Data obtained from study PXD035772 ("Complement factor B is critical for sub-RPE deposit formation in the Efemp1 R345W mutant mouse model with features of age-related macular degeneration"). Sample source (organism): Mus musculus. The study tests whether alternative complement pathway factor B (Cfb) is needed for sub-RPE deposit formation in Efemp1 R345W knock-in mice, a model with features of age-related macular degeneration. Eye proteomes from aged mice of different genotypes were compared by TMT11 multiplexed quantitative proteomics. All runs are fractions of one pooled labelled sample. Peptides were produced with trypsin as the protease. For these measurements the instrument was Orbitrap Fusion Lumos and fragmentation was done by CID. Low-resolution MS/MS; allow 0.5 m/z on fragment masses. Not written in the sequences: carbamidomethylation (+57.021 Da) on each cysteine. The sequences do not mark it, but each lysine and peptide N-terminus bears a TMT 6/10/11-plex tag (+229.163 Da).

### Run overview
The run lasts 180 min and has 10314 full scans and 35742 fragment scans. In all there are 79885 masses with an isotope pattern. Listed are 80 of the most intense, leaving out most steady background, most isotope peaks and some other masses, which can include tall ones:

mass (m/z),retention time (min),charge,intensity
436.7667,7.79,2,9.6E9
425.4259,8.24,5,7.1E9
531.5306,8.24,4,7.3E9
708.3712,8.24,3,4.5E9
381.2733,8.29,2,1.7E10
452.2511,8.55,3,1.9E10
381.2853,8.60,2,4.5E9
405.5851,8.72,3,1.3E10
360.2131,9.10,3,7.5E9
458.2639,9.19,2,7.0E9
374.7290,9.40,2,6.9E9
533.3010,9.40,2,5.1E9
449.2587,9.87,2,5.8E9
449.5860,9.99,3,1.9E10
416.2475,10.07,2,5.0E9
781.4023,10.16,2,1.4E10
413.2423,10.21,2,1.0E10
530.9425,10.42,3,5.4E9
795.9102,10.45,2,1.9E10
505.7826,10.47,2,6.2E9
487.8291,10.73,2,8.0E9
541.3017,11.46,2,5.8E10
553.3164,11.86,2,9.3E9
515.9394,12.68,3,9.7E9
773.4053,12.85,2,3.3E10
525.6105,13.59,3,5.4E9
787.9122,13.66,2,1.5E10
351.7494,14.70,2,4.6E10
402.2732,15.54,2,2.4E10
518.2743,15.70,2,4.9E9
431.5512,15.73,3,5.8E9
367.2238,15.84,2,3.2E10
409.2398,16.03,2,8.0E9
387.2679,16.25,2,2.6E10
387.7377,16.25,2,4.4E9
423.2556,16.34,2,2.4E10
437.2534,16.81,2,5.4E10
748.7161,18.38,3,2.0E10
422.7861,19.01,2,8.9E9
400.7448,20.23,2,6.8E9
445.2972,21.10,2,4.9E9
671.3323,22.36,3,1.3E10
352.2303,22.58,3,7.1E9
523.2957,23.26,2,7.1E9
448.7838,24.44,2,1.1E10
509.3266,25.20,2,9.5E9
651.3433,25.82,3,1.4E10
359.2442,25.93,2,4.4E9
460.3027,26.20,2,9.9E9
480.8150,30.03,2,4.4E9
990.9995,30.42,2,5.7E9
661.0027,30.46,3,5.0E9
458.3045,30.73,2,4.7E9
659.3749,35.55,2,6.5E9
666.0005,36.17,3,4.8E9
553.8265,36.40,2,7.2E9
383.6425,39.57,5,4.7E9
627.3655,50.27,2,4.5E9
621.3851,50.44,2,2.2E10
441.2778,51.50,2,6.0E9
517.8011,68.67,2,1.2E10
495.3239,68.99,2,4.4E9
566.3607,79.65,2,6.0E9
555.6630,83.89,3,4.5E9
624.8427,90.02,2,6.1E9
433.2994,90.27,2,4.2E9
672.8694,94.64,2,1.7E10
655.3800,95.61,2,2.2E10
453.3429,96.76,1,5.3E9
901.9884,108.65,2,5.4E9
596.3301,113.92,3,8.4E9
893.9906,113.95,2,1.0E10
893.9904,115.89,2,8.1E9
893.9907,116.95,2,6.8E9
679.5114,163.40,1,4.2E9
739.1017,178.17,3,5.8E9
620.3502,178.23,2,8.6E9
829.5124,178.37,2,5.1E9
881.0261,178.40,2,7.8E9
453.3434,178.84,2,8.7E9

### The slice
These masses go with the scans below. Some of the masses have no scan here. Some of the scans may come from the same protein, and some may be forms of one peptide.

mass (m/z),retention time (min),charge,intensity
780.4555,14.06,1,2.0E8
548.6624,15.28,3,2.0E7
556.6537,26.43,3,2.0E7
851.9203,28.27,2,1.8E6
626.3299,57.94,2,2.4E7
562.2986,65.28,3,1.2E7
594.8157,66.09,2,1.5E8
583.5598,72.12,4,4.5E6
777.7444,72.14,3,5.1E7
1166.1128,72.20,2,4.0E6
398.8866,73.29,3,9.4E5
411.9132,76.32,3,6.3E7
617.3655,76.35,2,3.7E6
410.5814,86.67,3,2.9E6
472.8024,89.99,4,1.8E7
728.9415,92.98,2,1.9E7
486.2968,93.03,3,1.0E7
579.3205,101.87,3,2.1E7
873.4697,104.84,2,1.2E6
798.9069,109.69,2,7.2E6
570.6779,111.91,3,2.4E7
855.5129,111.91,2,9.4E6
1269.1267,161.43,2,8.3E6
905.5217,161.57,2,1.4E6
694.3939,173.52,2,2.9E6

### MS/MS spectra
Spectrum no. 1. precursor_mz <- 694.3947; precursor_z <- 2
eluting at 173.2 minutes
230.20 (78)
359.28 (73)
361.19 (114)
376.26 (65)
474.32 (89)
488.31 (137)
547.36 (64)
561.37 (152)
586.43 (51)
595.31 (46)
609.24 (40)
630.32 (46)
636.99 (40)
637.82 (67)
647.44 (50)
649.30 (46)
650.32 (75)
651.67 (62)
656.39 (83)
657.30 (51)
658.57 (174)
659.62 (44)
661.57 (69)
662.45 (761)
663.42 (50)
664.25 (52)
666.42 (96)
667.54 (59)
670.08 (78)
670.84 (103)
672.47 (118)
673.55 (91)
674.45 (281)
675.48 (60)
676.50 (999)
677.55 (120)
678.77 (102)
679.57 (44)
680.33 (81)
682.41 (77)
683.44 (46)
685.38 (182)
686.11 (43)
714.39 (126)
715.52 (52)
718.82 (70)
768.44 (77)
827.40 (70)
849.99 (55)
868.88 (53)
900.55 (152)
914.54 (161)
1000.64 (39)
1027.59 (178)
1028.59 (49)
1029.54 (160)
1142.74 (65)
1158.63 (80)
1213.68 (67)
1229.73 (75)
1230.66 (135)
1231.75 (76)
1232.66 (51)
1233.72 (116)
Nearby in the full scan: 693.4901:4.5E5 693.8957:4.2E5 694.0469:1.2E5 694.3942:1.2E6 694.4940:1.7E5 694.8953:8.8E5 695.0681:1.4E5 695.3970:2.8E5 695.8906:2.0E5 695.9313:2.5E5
What each peak is: 359.28 y3 +LAR; 488.31 y4 +E; 714.39 y6 +PE; 827.40 y7 +L; 914.54 y8 +S; 1027.59 y9 +L; 361.19 b1 +M; 474.32 b2 +L; 561.37 b3 +S; 674.45 b4 +L; 900.55 b6 +PE; 1029.54 b7 +E; 1142.74 b8 +L; 1213.68 b9 +A; 656.39 b4-18; 685.38 p-18^2; 675.48 b4+i; 715.52 y6+i; 1028.59 y9+i
Proposed peptide: MLSLPEELAR
Confidence: 99%

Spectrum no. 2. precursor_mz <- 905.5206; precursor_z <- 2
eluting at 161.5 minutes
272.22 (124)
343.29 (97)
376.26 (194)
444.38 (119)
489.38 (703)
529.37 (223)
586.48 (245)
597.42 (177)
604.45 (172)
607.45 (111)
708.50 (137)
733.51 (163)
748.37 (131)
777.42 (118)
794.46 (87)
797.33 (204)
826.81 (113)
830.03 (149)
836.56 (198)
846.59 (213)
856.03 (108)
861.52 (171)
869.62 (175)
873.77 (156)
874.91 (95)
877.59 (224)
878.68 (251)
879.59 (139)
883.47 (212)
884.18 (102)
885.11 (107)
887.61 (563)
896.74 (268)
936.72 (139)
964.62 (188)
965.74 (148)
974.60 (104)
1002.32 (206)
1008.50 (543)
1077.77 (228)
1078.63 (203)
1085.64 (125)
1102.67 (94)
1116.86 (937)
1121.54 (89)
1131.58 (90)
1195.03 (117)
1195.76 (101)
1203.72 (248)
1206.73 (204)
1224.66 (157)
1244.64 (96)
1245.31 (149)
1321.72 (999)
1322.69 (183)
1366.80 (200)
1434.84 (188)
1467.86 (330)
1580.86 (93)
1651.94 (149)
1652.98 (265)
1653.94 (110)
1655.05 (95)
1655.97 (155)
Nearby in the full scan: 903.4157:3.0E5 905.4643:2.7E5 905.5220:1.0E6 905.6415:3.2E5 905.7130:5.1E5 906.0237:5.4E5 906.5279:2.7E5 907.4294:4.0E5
What each peak is: 376.26 y1 +K; 489.38 y2 +L; 604.45 y3 +D; 733.51 y4 +E; 846.59 y5 +L; 974.60 y6 +Q; 1102.67 y7 +Q; 1203.72 y8 +T; 1366.80 y9 +Y; 1467.86 y10 +T; 343.29 b1 +L; 444.38 b2 +T; 607.45 b3 +Y; 708.50 b4 +T; 836.56 b5 +Q; 964.62 b6 +Q; 1077.77 b7 +L; 1206.73 b8 +E; 1321.72 b9 +D; 1434.84 b10 +L; 586.48 y3-18; 1085.64 y7-17; 896.74 p-18^2; 965.74 b6+i; 1322.69 b9+i
Proposed peptide: LTYTQQLEDLK
Confidence: 99%

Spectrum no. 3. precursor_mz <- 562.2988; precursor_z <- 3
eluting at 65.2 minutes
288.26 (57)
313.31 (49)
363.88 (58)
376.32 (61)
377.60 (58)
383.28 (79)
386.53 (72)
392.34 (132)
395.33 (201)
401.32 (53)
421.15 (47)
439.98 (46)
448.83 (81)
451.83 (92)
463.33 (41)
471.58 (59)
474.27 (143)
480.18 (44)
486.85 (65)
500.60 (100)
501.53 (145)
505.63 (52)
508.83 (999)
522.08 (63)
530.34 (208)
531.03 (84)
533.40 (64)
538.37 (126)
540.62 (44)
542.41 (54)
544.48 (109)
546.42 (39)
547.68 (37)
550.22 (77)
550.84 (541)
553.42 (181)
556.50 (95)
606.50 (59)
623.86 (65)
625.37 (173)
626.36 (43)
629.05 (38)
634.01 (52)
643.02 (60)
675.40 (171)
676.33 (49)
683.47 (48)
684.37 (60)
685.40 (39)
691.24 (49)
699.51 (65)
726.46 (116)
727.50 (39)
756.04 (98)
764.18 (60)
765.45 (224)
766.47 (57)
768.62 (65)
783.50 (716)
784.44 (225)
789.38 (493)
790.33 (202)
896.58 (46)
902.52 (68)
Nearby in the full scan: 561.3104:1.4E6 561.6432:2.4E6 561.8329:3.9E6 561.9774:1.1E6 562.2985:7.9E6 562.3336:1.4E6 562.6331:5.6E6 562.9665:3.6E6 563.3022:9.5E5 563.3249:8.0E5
What each peak is: 288.26 y2 +LR; 401.32 y3 +L; 538.37 y4 +H; 625.37 y5 +S; 726.46 y6 +T; 363.88 y6^2; 783.50 y7 +G; 392.34 y7^2; 896.58 y8 +L; 448.83 y8^2; 606.50 y11^2 +SNN; 474.27 b2 +ED; 675.40 b4 +SN; 789.38 b5 +N; 395.33 b5^2; 902.52 b6 +L; 451.83 b6^2; 531.03 b8^2 +GT; 699.51 b11^2 +SHL; 756.04 b12^2 +L; 765.45 y7-18; 533.40 a3; 556.50 p-18^3; 626.36 y5+i; 676.33 b4+i; 727.50 y6+i; 784.44 y7+i; 790.33 b5+i
Proposed peptide: EDSNNLGTSHLLR
Confidence: 99%

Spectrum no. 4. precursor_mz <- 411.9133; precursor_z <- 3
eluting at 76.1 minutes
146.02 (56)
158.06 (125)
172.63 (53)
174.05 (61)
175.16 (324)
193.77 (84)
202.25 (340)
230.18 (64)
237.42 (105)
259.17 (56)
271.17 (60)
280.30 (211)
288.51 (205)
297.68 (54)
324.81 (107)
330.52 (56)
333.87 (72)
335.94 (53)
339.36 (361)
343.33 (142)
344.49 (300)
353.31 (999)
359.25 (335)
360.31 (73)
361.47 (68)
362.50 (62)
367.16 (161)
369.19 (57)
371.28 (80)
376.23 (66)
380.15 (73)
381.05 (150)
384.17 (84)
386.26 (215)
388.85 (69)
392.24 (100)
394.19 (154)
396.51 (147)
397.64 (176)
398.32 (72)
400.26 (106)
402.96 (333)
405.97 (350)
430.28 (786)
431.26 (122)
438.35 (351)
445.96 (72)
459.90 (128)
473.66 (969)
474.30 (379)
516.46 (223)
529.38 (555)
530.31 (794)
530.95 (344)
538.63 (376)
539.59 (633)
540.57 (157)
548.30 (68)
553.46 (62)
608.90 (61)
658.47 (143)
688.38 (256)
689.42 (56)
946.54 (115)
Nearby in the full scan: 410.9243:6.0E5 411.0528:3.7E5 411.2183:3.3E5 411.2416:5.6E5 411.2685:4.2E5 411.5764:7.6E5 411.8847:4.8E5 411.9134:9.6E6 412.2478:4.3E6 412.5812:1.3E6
What each peak is: 175.16 y1 +R; 359.25 y3 +AL; 430.28 y4 +A; 529.38 y5 +V; 658.47 y6 +E; 386.26 b1 +R; 193.77 b1^2; 353.31 b3^2 +W(+3.99)E; 402.96 b4^2 +V; 438.35 b5^2 +A; 946.54 b6 +A; 473.66 b6^2; 530.31 b7^2 +L; 158.06 y1-17; 271.17 y2-17; 688.38 b3-17; 548.30 a2; 394.19 b4-17^2 or b4-18^2; 405.97 p-18^3; 360.31 y3+i; 431.26 y4+i; 689.42 b3-17+i
Proposed peptide: RW(+3.99)EVAALR
Confidence: 90%

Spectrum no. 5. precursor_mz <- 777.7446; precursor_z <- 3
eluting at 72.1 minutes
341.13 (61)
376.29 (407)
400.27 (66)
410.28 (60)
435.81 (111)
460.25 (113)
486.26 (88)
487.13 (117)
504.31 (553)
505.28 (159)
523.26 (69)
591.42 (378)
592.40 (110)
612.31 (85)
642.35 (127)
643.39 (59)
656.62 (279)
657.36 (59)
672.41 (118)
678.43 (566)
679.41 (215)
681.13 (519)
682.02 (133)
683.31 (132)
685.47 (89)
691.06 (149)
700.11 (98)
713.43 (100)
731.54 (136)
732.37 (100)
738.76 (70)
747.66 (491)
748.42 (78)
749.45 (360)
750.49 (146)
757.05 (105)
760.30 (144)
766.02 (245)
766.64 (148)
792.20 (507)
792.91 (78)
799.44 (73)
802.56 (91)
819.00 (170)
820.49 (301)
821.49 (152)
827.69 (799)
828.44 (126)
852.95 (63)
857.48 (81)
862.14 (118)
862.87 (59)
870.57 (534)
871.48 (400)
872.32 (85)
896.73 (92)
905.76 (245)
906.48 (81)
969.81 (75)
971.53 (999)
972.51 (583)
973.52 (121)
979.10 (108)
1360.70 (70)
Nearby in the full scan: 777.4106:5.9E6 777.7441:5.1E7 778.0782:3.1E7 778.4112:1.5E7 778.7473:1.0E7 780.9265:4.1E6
What each peak is: 376.29 y1 +K; 504.31 y2 +Q; 591.42 y3 +S; 678.43 y4 +S; 749.45 y5 +A; 820.49 y6 +A; 1360.70 y11; 681.13 y11^2; 731.54 y12^2 +T; 460.25 b2 +ET; 685.47 b4 +PQ; 799.44 b5 +N; 400.27 b5^2; 870.57 b6 +A; 971.53 b7 +T; 656.62 b10^2 +PNE; 700.11 b11^2 +S; 792.20 b13^2 +LA; 827.69 b14^2 +A; 802.56 y6-18; 691.06 b11-18^2; 747.66 b12-18^2; 862.14 b15-18^2; 657.36 a4; 486.26 y2-18 or b7^2; 505.28 y2+i; 592.40 y3+i; 679.41 y4+i; 750.49 y5+i; 821.49 y6+i; 972.51 b7+i
Proposed peptide: ETPQNATPNESLAASSQK
Confidence: 99%

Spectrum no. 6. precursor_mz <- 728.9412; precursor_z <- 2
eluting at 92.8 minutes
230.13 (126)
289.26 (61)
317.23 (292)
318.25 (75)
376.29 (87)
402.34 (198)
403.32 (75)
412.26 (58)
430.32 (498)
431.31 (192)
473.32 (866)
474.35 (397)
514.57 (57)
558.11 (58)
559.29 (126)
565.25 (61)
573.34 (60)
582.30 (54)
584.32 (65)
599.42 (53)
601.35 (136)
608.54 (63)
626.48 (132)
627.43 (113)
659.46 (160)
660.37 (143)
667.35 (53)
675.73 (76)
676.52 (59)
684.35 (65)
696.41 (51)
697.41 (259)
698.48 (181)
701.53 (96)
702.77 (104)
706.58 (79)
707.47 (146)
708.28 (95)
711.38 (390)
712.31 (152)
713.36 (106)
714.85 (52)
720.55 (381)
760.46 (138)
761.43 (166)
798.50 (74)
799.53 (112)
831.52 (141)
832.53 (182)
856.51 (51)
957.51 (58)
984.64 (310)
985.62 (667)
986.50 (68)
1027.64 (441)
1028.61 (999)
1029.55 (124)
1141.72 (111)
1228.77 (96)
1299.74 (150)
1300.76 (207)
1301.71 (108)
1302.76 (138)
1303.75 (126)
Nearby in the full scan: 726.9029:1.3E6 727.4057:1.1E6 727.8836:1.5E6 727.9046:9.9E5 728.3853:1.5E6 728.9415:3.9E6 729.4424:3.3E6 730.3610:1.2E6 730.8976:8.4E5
What each peak is: 376.29 y1 +K; 473.32 y2 +P; 659.46 y4 +GE; 760.46 y5 +T; 831.52 y6 +A; 1027.64 y8 +PV; 514.57 y8^2; 317.23 b1 +S; 430.32 b2 +L; 626.48 b4 +PV; 697.41 b5 +A; 798.50 b6 +T; 984.64 b8 +GE; 584.32 y3-18; 412.26 b2-18; 608.54 b4-18; 289.26 a1; 402.34 a2; 431.31 b2+i
Proposed peptide: SLPVATGEPK
Confidence: 99%

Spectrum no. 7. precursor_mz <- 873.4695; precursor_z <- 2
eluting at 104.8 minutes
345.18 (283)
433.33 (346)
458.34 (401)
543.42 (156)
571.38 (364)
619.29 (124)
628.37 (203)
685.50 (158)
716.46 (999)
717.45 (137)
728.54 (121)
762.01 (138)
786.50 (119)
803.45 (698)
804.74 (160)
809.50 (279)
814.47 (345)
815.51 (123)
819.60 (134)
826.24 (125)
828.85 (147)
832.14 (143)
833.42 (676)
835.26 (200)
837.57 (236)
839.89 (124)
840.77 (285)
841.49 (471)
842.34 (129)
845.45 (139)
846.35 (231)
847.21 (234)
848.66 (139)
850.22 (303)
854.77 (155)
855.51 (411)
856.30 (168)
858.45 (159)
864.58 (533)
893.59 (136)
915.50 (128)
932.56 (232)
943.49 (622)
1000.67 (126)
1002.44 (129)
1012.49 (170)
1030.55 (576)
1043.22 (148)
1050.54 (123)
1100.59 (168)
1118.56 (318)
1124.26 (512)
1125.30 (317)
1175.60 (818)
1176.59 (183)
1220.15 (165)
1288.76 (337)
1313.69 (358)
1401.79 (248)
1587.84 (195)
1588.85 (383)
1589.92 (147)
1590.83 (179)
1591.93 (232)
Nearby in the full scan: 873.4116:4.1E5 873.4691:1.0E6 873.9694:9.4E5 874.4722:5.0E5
What each peak is: 433.33 y2 +GK; 619.29 y4 +GE; 716.46 y5 +P; 803.45 y6 +S; 932.56 y7 +E; 1118.56 y9 +GE; 1175.60 y10 +G; 1288.76 y11 +L; 1401.79 y12 +L; 345.18 b1 +D; 458.34 b2 +L; 571.38 b3 +L; 628.37 b4 +G; 685.50 b5 +G; 814.47 b6 +E; 943.49 b7 +E; 1030.55 b8 +S; 1313.69 b11 +PGE; 1100.59 y9-18; 1012.49 b8-18; 543.42 a3; 786.50 a6 or y6-17; 915.50 y7-17 or a7; 864.58 p-18^2; 717.45 y5+i; 815.51 b6+i; 1176.59 y10+i
Proposed peptide: DLLGGEESPGEGK
Confidence: 99%

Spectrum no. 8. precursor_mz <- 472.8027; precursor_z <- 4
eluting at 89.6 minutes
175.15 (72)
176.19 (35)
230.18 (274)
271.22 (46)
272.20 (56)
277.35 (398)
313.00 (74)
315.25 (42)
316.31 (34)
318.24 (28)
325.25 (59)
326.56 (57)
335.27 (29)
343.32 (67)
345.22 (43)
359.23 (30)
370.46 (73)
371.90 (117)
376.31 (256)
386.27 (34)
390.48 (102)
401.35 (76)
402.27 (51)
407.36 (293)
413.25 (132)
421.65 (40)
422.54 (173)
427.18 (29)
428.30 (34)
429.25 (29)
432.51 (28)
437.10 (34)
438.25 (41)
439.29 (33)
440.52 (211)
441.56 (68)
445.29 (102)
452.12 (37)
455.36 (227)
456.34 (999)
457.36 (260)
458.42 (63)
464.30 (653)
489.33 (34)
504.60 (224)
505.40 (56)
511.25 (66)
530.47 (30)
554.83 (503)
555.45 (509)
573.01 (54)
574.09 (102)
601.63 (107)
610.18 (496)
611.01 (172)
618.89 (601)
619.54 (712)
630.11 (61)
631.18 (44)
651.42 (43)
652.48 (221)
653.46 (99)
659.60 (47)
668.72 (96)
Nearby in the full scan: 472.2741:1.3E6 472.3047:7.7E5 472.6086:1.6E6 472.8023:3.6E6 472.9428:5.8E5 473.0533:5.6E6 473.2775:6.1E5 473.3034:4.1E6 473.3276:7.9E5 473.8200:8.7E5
What each peak is: 376.31 y1 +K; 371.90 y4^2 +PIR; 504.60 y6^2 +QH; 554.83 y7^2 +T; 618.89 y8^2 +Q; 413.25 y8^3; 668.72 y9^2 +V; 343.32 b1 +L; 456.34 b2 +I; 277.35 b3^2 +P; 652.48 b4 +V; 574.09 b8^2; 315.25 a1; 457.36 b2+i; 653.46 b4+i
Proposed peptide: LIPVQTQHPIRK
Confidence: 99%

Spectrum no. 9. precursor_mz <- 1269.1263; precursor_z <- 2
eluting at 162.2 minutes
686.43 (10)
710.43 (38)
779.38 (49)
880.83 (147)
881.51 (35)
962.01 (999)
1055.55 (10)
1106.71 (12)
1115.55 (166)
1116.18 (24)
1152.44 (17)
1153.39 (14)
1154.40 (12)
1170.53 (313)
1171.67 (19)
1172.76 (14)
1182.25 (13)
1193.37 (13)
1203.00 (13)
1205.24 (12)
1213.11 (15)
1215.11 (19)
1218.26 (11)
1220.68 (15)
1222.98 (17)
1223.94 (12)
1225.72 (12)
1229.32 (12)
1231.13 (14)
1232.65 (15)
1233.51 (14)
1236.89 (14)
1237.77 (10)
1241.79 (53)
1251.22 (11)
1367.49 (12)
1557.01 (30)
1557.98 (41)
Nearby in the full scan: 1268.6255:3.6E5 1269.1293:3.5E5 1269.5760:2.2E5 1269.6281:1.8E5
What each peak is: -
Proposed peptide: no peptide assigned

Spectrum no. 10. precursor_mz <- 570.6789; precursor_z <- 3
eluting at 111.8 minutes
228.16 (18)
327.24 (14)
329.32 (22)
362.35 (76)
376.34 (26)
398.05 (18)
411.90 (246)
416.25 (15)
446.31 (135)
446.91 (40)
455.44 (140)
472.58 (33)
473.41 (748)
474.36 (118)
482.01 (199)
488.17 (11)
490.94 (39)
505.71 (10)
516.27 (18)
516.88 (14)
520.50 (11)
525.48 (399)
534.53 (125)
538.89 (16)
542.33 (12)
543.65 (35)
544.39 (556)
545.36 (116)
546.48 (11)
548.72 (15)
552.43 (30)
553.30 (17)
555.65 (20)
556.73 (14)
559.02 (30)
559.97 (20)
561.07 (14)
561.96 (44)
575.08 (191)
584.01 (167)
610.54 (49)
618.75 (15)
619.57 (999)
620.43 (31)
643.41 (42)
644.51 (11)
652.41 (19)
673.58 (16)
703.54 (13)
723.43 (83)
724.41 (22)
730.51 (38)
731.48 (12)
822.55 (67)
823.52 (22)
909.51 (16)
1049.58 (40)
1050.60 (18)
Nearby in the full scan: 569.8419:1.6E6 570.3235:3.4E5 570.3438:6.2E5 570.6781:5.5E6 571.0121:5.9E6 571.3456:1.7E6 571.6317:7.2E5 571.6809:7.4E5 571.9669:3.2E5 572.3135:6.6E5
What each peak is: 376.34 y1 +K; 473.41 y2 +P; 544.39 y3 +A; 730.51 y5 +SV; 329.32 b1 +V; 723.43 b5; 822.55 b6 +V; 411.90 b6^2; 909.51 b7 +S; 490.94 b8^2 +A; 534.53 b9^2 +S; 584.01 b10^2 +V; 619.57 b11^2 +A; 446.31 b7-18^2; 482.01 b8-18^2; 1049.58 b9-18; 525.48 b9-18^2; 575.08 b10-18^2; 610.54 b11-18^2; 455.44 b7^2 or y2-18; 474.36 y2+i; 545.36 y3+i; 724.41 b5+i; 731.48 y5+i; 823.52 b6+i; 1050.60 b9-18+i
Proposed peptide: VPPEAVSASVAPK
Confidence: 99%

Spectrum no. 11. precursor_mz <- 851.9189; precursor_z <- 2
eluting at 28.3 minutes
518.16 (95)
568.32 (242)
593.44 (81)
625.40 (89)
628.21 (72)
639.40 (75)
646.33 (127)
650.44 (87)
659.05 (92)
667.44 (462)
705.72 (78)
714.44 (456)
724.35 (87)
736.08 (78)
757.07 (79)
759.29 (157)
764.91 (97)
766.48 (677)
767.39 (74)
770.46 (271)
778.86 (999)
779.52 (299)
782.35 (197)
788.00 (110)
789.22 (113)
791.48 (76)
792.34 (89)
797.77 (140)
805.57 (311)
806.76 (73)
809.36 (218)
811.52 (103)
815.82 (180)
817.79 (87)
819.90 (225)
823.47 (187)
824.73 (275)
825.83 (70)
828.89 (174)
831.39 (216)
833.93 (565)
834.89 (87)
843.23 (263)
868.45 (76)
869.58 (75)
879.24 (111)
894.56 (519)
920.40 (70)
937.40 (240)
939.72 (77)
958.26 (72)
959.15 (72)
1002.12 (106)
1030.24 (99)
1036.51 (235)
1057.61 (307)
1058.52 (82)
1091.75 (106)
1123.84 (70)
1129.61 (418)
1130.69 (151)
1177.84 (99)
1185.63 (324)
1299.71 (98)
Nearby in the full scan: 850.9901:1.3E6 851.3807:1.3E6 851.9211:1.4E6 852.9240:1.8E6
What each peak is: 518.16 y4; 646.33 y5 +Q; 809.36 y6 +Y; 937.40 y8 +GA; 1036.51 y9 +V; 568.32 b3 +NSH; 667.44 b4 +V; 766.48 b5 +V; 823.47 b6 +G; 894.56 b7 +A; 1057.61 b8 +Y; 1185.63 b9 +Q; 1299.71 b10 +N; 714.44 b11^2 +Q; 778.86 b12^2 +E; 628.21 y5-18; 791.48 y6-18; 792.34 y6-17; 920.40 y8-17; 805.57 b6-18; 639.40 a4; 650.44 b4-17 or b10^2; 843.23 p-18^2; 767.39 b5+i; 806.76 b6-18+i; 1058.52 b8+i
Proposed peptide: NSHVVGAYQNQEQ
Confidence: 99%

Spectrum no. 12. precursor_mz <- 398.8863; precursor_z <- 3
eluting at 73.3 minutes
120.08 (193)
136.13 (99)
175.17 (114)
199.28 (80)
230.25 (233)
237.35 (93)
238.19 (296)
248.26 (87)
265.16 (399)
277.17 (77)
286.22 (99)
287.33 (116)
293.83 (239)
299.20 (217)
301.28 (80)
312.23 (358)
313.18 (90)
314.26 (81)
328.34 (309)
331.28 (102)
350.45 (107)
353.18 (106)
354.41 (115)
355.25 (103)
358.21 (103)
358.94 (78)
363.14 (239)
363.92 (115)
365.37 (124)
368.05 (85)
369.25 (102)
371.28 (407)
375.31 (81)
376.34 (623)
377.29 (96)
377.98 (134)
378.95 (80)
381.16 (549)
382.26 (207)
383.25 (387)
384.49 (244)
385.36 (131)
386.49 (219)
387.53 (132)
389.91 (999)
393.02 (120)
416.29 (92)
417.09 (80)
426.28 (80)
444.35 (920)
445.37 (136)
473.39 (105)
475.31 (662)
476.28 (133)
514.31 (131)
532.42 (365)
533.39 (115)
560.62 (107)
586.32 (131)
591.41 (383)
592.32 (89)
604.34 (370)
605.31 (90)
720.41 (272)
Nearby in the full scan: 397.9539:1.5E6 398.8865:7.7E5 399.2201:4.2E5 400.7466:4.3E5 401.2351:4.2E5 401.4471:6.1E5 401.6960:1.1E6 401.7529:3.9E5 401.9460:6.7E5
What each peak is: 175.17 y1 +R; 312.23 y2 +H; 475.31 y3 +Y; 604.34 y4 +E; 376.34 y5^2 +F; 331.28 b1 +T; 444.35 b2 +I; 591.41 b3 +F; 720.41 b4 +E; 120.08 immonium F; 136.13 immonium Y; 445.37 b2+i; 476.28 y3+i; 592.32 b3+i; 605.31 y4+i
Proposed peptide: TIFEYHR
Confidence: 98%

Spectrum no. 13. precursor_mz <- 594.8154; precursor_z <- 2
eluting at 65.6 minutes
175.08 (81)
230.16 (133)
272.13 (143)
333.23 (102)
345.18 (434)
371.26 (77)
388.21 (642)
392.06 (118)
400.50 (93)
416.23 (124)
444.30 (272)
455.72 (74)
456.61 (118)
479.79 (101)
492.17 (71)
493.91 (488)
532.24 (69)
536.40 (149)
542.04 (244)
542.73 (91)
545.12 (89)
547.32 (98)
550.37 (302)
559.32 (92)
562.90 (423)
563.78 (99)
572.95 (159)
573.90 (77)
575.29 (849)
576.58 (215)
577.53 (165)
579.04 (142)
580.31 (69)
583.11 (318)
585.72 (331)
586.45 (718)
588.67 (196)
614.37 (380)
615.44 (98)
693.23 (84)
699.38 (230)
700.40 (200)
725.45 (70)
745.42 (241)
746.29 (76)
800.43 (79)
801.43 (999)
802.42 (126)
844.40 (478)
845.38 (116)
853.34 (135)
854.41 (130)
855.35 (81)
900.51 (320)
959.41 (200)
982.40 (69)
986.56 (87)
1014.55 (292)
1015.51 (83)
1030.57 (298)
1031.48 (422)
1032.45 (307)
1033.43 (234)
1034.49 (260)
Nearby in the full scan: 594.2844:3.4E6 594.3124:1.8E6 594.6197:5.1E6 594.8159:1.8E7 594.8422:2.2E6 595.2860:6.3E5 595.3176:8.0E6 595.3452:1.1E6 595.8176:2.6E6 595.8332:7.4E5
What each peak is: 175.08 y1 +R; 388.21 y3 +VN; 614.37 y5 +PE; 745.42 y6 +M; 844.40 y7 +V; 345.18 b1 +D; 444.30 b2 +V; 575.29 b3 +M; 801.43 b5 +PE; 900.51 b6 +V; 1014.55 b7 +N; 272.13 y2-17; 371.26 y3-17; 416.23 a2; 547.32 a3; 986.56 a7; 585.72 p-18^2; 615.44 y5+i; 746.29 y6+i; 802.42 b5+i; 845.38 y7+i; 1015.51 b7+i
Proposed peptide: DVMPEVNR
Confidence: 99%

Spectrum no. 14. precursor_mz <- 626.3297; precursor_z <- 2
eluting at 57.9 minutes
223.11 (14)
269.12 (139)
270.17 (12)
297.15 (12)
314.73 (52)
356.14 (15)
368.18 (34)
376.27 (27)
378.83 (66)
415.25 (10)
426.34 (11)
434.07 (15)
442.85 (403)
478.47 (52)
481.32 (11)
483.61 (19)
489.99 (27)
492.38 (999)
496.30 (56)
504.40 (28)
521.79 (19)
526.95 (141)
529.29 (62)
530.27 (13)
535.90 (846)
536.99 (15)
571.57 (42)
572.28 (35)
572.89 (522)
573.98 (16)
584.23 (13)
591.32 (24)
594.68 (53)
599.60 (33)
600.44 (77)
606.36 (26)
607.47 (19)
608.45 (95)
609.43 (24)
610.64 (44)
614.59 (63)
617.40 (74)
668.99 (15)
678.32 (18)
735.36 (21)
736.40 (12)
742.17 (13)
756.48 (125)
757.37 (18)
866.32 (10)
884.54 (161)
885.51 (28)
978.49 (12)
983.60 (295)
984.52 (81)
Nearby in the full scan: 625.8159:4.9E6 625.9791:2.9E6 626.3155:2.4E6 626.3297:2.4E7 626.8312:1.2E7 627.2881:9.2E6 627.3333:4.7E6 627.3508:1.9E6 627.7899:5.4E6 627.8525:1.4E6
What each peak is: 269.12 y2 +SY; 368.18 y3 +V; 496.30 y4 +Q; 529.29 b3 +GQN; 756.48 b5 +VQ; 884.54 b6 +Q; 983.60 b7 +V; 606.36 y5-18; 600.44 a4; 617.40 p-18^2; 530.27 b3+i; 757.37 b5+i; 885.51 b6+i; 984.52 b7+i
Proposed peptide: GQNVQQVSY
Confidence: 99%

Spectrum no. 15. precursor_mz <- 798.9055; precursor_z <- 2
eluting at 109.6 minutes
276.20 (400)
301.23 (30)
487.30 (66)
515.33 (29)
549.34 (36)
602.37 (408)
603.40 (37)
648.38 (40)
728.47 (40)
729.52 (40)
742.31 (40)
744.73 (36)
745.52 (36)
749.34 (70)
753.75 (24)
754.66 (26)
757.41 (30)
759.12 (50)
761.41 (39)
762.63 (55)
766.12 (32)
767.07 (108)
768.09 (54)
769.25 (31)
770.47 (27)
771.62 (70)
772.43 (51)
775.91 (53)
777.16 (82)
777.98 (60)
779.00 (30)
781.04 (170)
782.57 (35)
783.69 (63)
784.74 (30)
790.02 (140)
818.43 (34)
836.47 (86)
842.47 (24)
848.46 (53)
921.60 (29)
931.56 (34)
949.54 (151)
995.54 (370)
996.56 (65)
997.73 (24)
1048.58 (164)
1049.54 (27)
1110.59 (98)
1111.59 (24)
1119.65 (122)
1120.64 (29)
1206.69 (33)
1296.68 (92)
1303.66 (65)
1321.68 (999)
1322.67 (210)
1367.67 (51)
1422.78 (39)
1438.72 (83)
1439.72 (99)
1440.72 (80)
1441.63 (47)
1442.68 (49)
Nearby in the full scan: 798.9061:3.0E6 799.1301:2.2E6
What each peak is: 276.20 y2 +TR; 549.34 y5 +ASD; 648.38 y6 +V; 761.41 y7 +I; 848.46 y8 +S; 995.54 y9 +F; 1110.59 y10 +D; 1296.68 y12 +GE; 301.23 b1 +A; 487.30 b3 +GE; 602.37 b4 +D; 749.34 b5 +F; 836.47 b6 +S; 949.54 b7 +I; 1048.58 b8 +V; 1119.65 b9 +A; 1206.69 b10 +S; 1321.68 b11 +D; 1422.78 b12 +T; 818.43 b6-18; 931.56 b7-18; 1303.66 b11-18; 921.60 a7; 790.02 p-18^2; 603.40 b4+i; 996.56 y9+i; 1049.54 b8+i; 1111.59 y10+i; 1120.64 b9+i; 1322.67 b11+i
Proposed peptide: AGEDFSIVASDTR
Confidence: 99%

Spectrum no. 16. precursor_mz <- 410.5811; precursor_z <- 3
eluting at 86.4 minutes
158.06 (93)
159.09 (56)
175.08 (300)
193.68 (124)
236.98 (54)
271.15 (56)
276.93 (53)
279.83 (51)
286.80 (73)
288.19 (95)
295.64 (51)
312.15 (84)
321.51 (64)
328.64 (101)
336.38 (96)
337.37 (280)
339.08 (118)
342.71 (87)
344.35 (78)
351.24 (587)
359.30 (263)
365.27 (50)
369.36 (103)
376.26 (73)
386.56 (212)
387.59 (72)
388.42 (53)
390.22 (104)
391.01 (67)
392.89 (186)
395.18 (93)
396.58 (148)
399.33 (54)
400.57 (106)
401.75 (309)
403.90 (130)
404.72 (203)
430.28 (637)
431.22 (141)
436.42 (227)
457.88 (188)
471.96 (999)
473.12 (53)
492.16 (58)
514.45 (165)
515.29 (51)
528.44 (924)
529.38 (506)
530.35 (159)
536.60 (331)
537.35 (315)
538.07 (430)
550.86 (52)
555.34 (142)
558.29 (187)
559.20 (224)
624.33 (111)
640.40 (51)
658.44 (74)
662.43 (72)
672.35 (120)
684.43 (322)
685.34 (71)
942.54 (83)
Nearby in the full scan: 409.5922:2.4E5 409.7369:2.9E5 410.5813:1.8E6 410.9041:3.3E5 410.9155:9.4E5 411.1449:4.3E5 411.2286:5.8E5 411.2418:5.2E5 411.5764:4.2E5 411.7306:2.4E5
Relative to scan 4, the neutral mass is about 4.00 Da lighter. The peaks in common include that scan's b1^2, y1, y3, y4 and y6. Moved by the same mass, divided by the ion's charge: scan 4's b3^2 to 351.24, b5^2 to 436.42, b6 to 942.54, b6^2 to 471.96, b7^2 to 528.44.
What each peak is: 175.08 y1 +R; 288.19 y2 +L; 359.30 y3 +A; 430.28 y4 +A; 658.44 y6 +EV; 193.68 b1^2 +R; 286.80 b2^2 +W; 351.24 b3^2 +E; 436.42 b5^2 +VA; 942.54 b6 +A; 471.96 b6^2; 528.44 b7^2 +L; 271.15 y2-17; 640.40 y6-18; 555.34 b2-17; 684.43 b3-17; 404.72 p-18^3; 431.22 y4+i; 685.34 b3-17+i
Proposed peptide: RWEVAALR
Confidence: 99%

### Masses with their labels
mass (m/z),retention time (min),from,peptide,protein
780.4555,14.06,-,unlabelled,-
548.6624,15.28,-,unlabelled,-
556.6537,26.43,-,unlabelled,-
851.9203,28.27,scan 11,NSHVVGAYQNQEQ,Pdp1
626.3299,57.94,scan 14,GQNVQQVSY,Myh7
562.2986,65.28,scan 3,EDSNNLGTSHLLR,Uqcrc2
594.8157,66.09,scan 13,DVMPEVNR,Gpi
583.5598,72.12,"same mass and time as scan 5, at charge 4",ETPQNATPNESLAASSQK,Naca
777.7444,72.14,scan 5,ETPQNATPNESLAASSQK,Naca
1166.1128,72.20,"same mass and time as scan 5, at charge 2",ETPQNATPNESLAASSQK,Naca
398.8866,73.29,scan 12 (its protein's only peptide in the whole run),TIFEYHR,Plxdc1 (rests on one peptide)
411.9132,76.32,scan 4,RW(+3.99)EVAALR,Uqcrc2
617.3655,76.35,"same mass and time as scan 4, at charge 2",RW(+3.99)EVAALR,Uqcrc2
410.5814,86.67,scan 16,RWEVAALR,Uqcrc2
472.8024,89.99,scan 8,LIPVQTQHPIRK,Gpi
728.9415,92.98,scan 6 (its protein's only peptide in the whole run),SLPVATGEPK,Necab2 (rests on one peptide)
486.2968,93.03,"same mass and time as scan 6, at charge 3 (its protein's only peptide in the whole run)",SLPVATGEPK,Necab2 (rests on one peptide)
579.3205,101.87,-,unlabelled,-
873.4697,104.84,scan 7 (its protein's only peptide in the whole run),DLLGGEESPGEGK,Cdr2l (rests on one peptide)
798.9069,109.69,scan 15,AGEDFSIVASDTR,Psmb1
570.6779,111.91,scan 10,VPPEAVSASVAPK,Naca
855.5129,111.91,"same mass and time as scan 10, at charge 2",VPPEAVSASVAPK,Naca
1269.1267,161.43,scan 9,unlabelled,-
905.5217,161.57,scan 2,LTYTQQLEDLK,Myh7
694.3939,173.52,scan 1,MLSLPEELAR,Pdp1

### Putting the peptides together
- Scans 1 and 11: 2 peptides of [Pyruvate dehydrogenase [acetyl-transferring]]-phosphatase 1, mitochondrial (Pdp1, Q3UV70). These scans cover residues 503-512 and 526-538 of its 538 residues.
- Scans 2 and 14: 2 peptides of Myosin-7 (Myh7, Q91Z83). These scans cover residues 414-422 and 1306-1316 of its 1935 residues.
- Scans 3, 4 and 16: 2 peptides of Cytochrome b-c1 complex subunit 2, mitochondrial (Uqcrc2, Q9DB77). These scans cover residues 72-84 and 148-155 of its 453 residues.
- Scans 5 and 10: 2 peptides of Nascent polypeptide-associated complex subunit alpha, muscle-specific form (Naca, P70670). These scans cover residues 1105-1122 and 1890-1902 of its 2187 residues.
- Scans 8 and 13: 2 peptides of Glucose-6-phosphate isomerase (Gpi, P06745). These scans cover residues 117-124 and 407-418 of its 558 residues.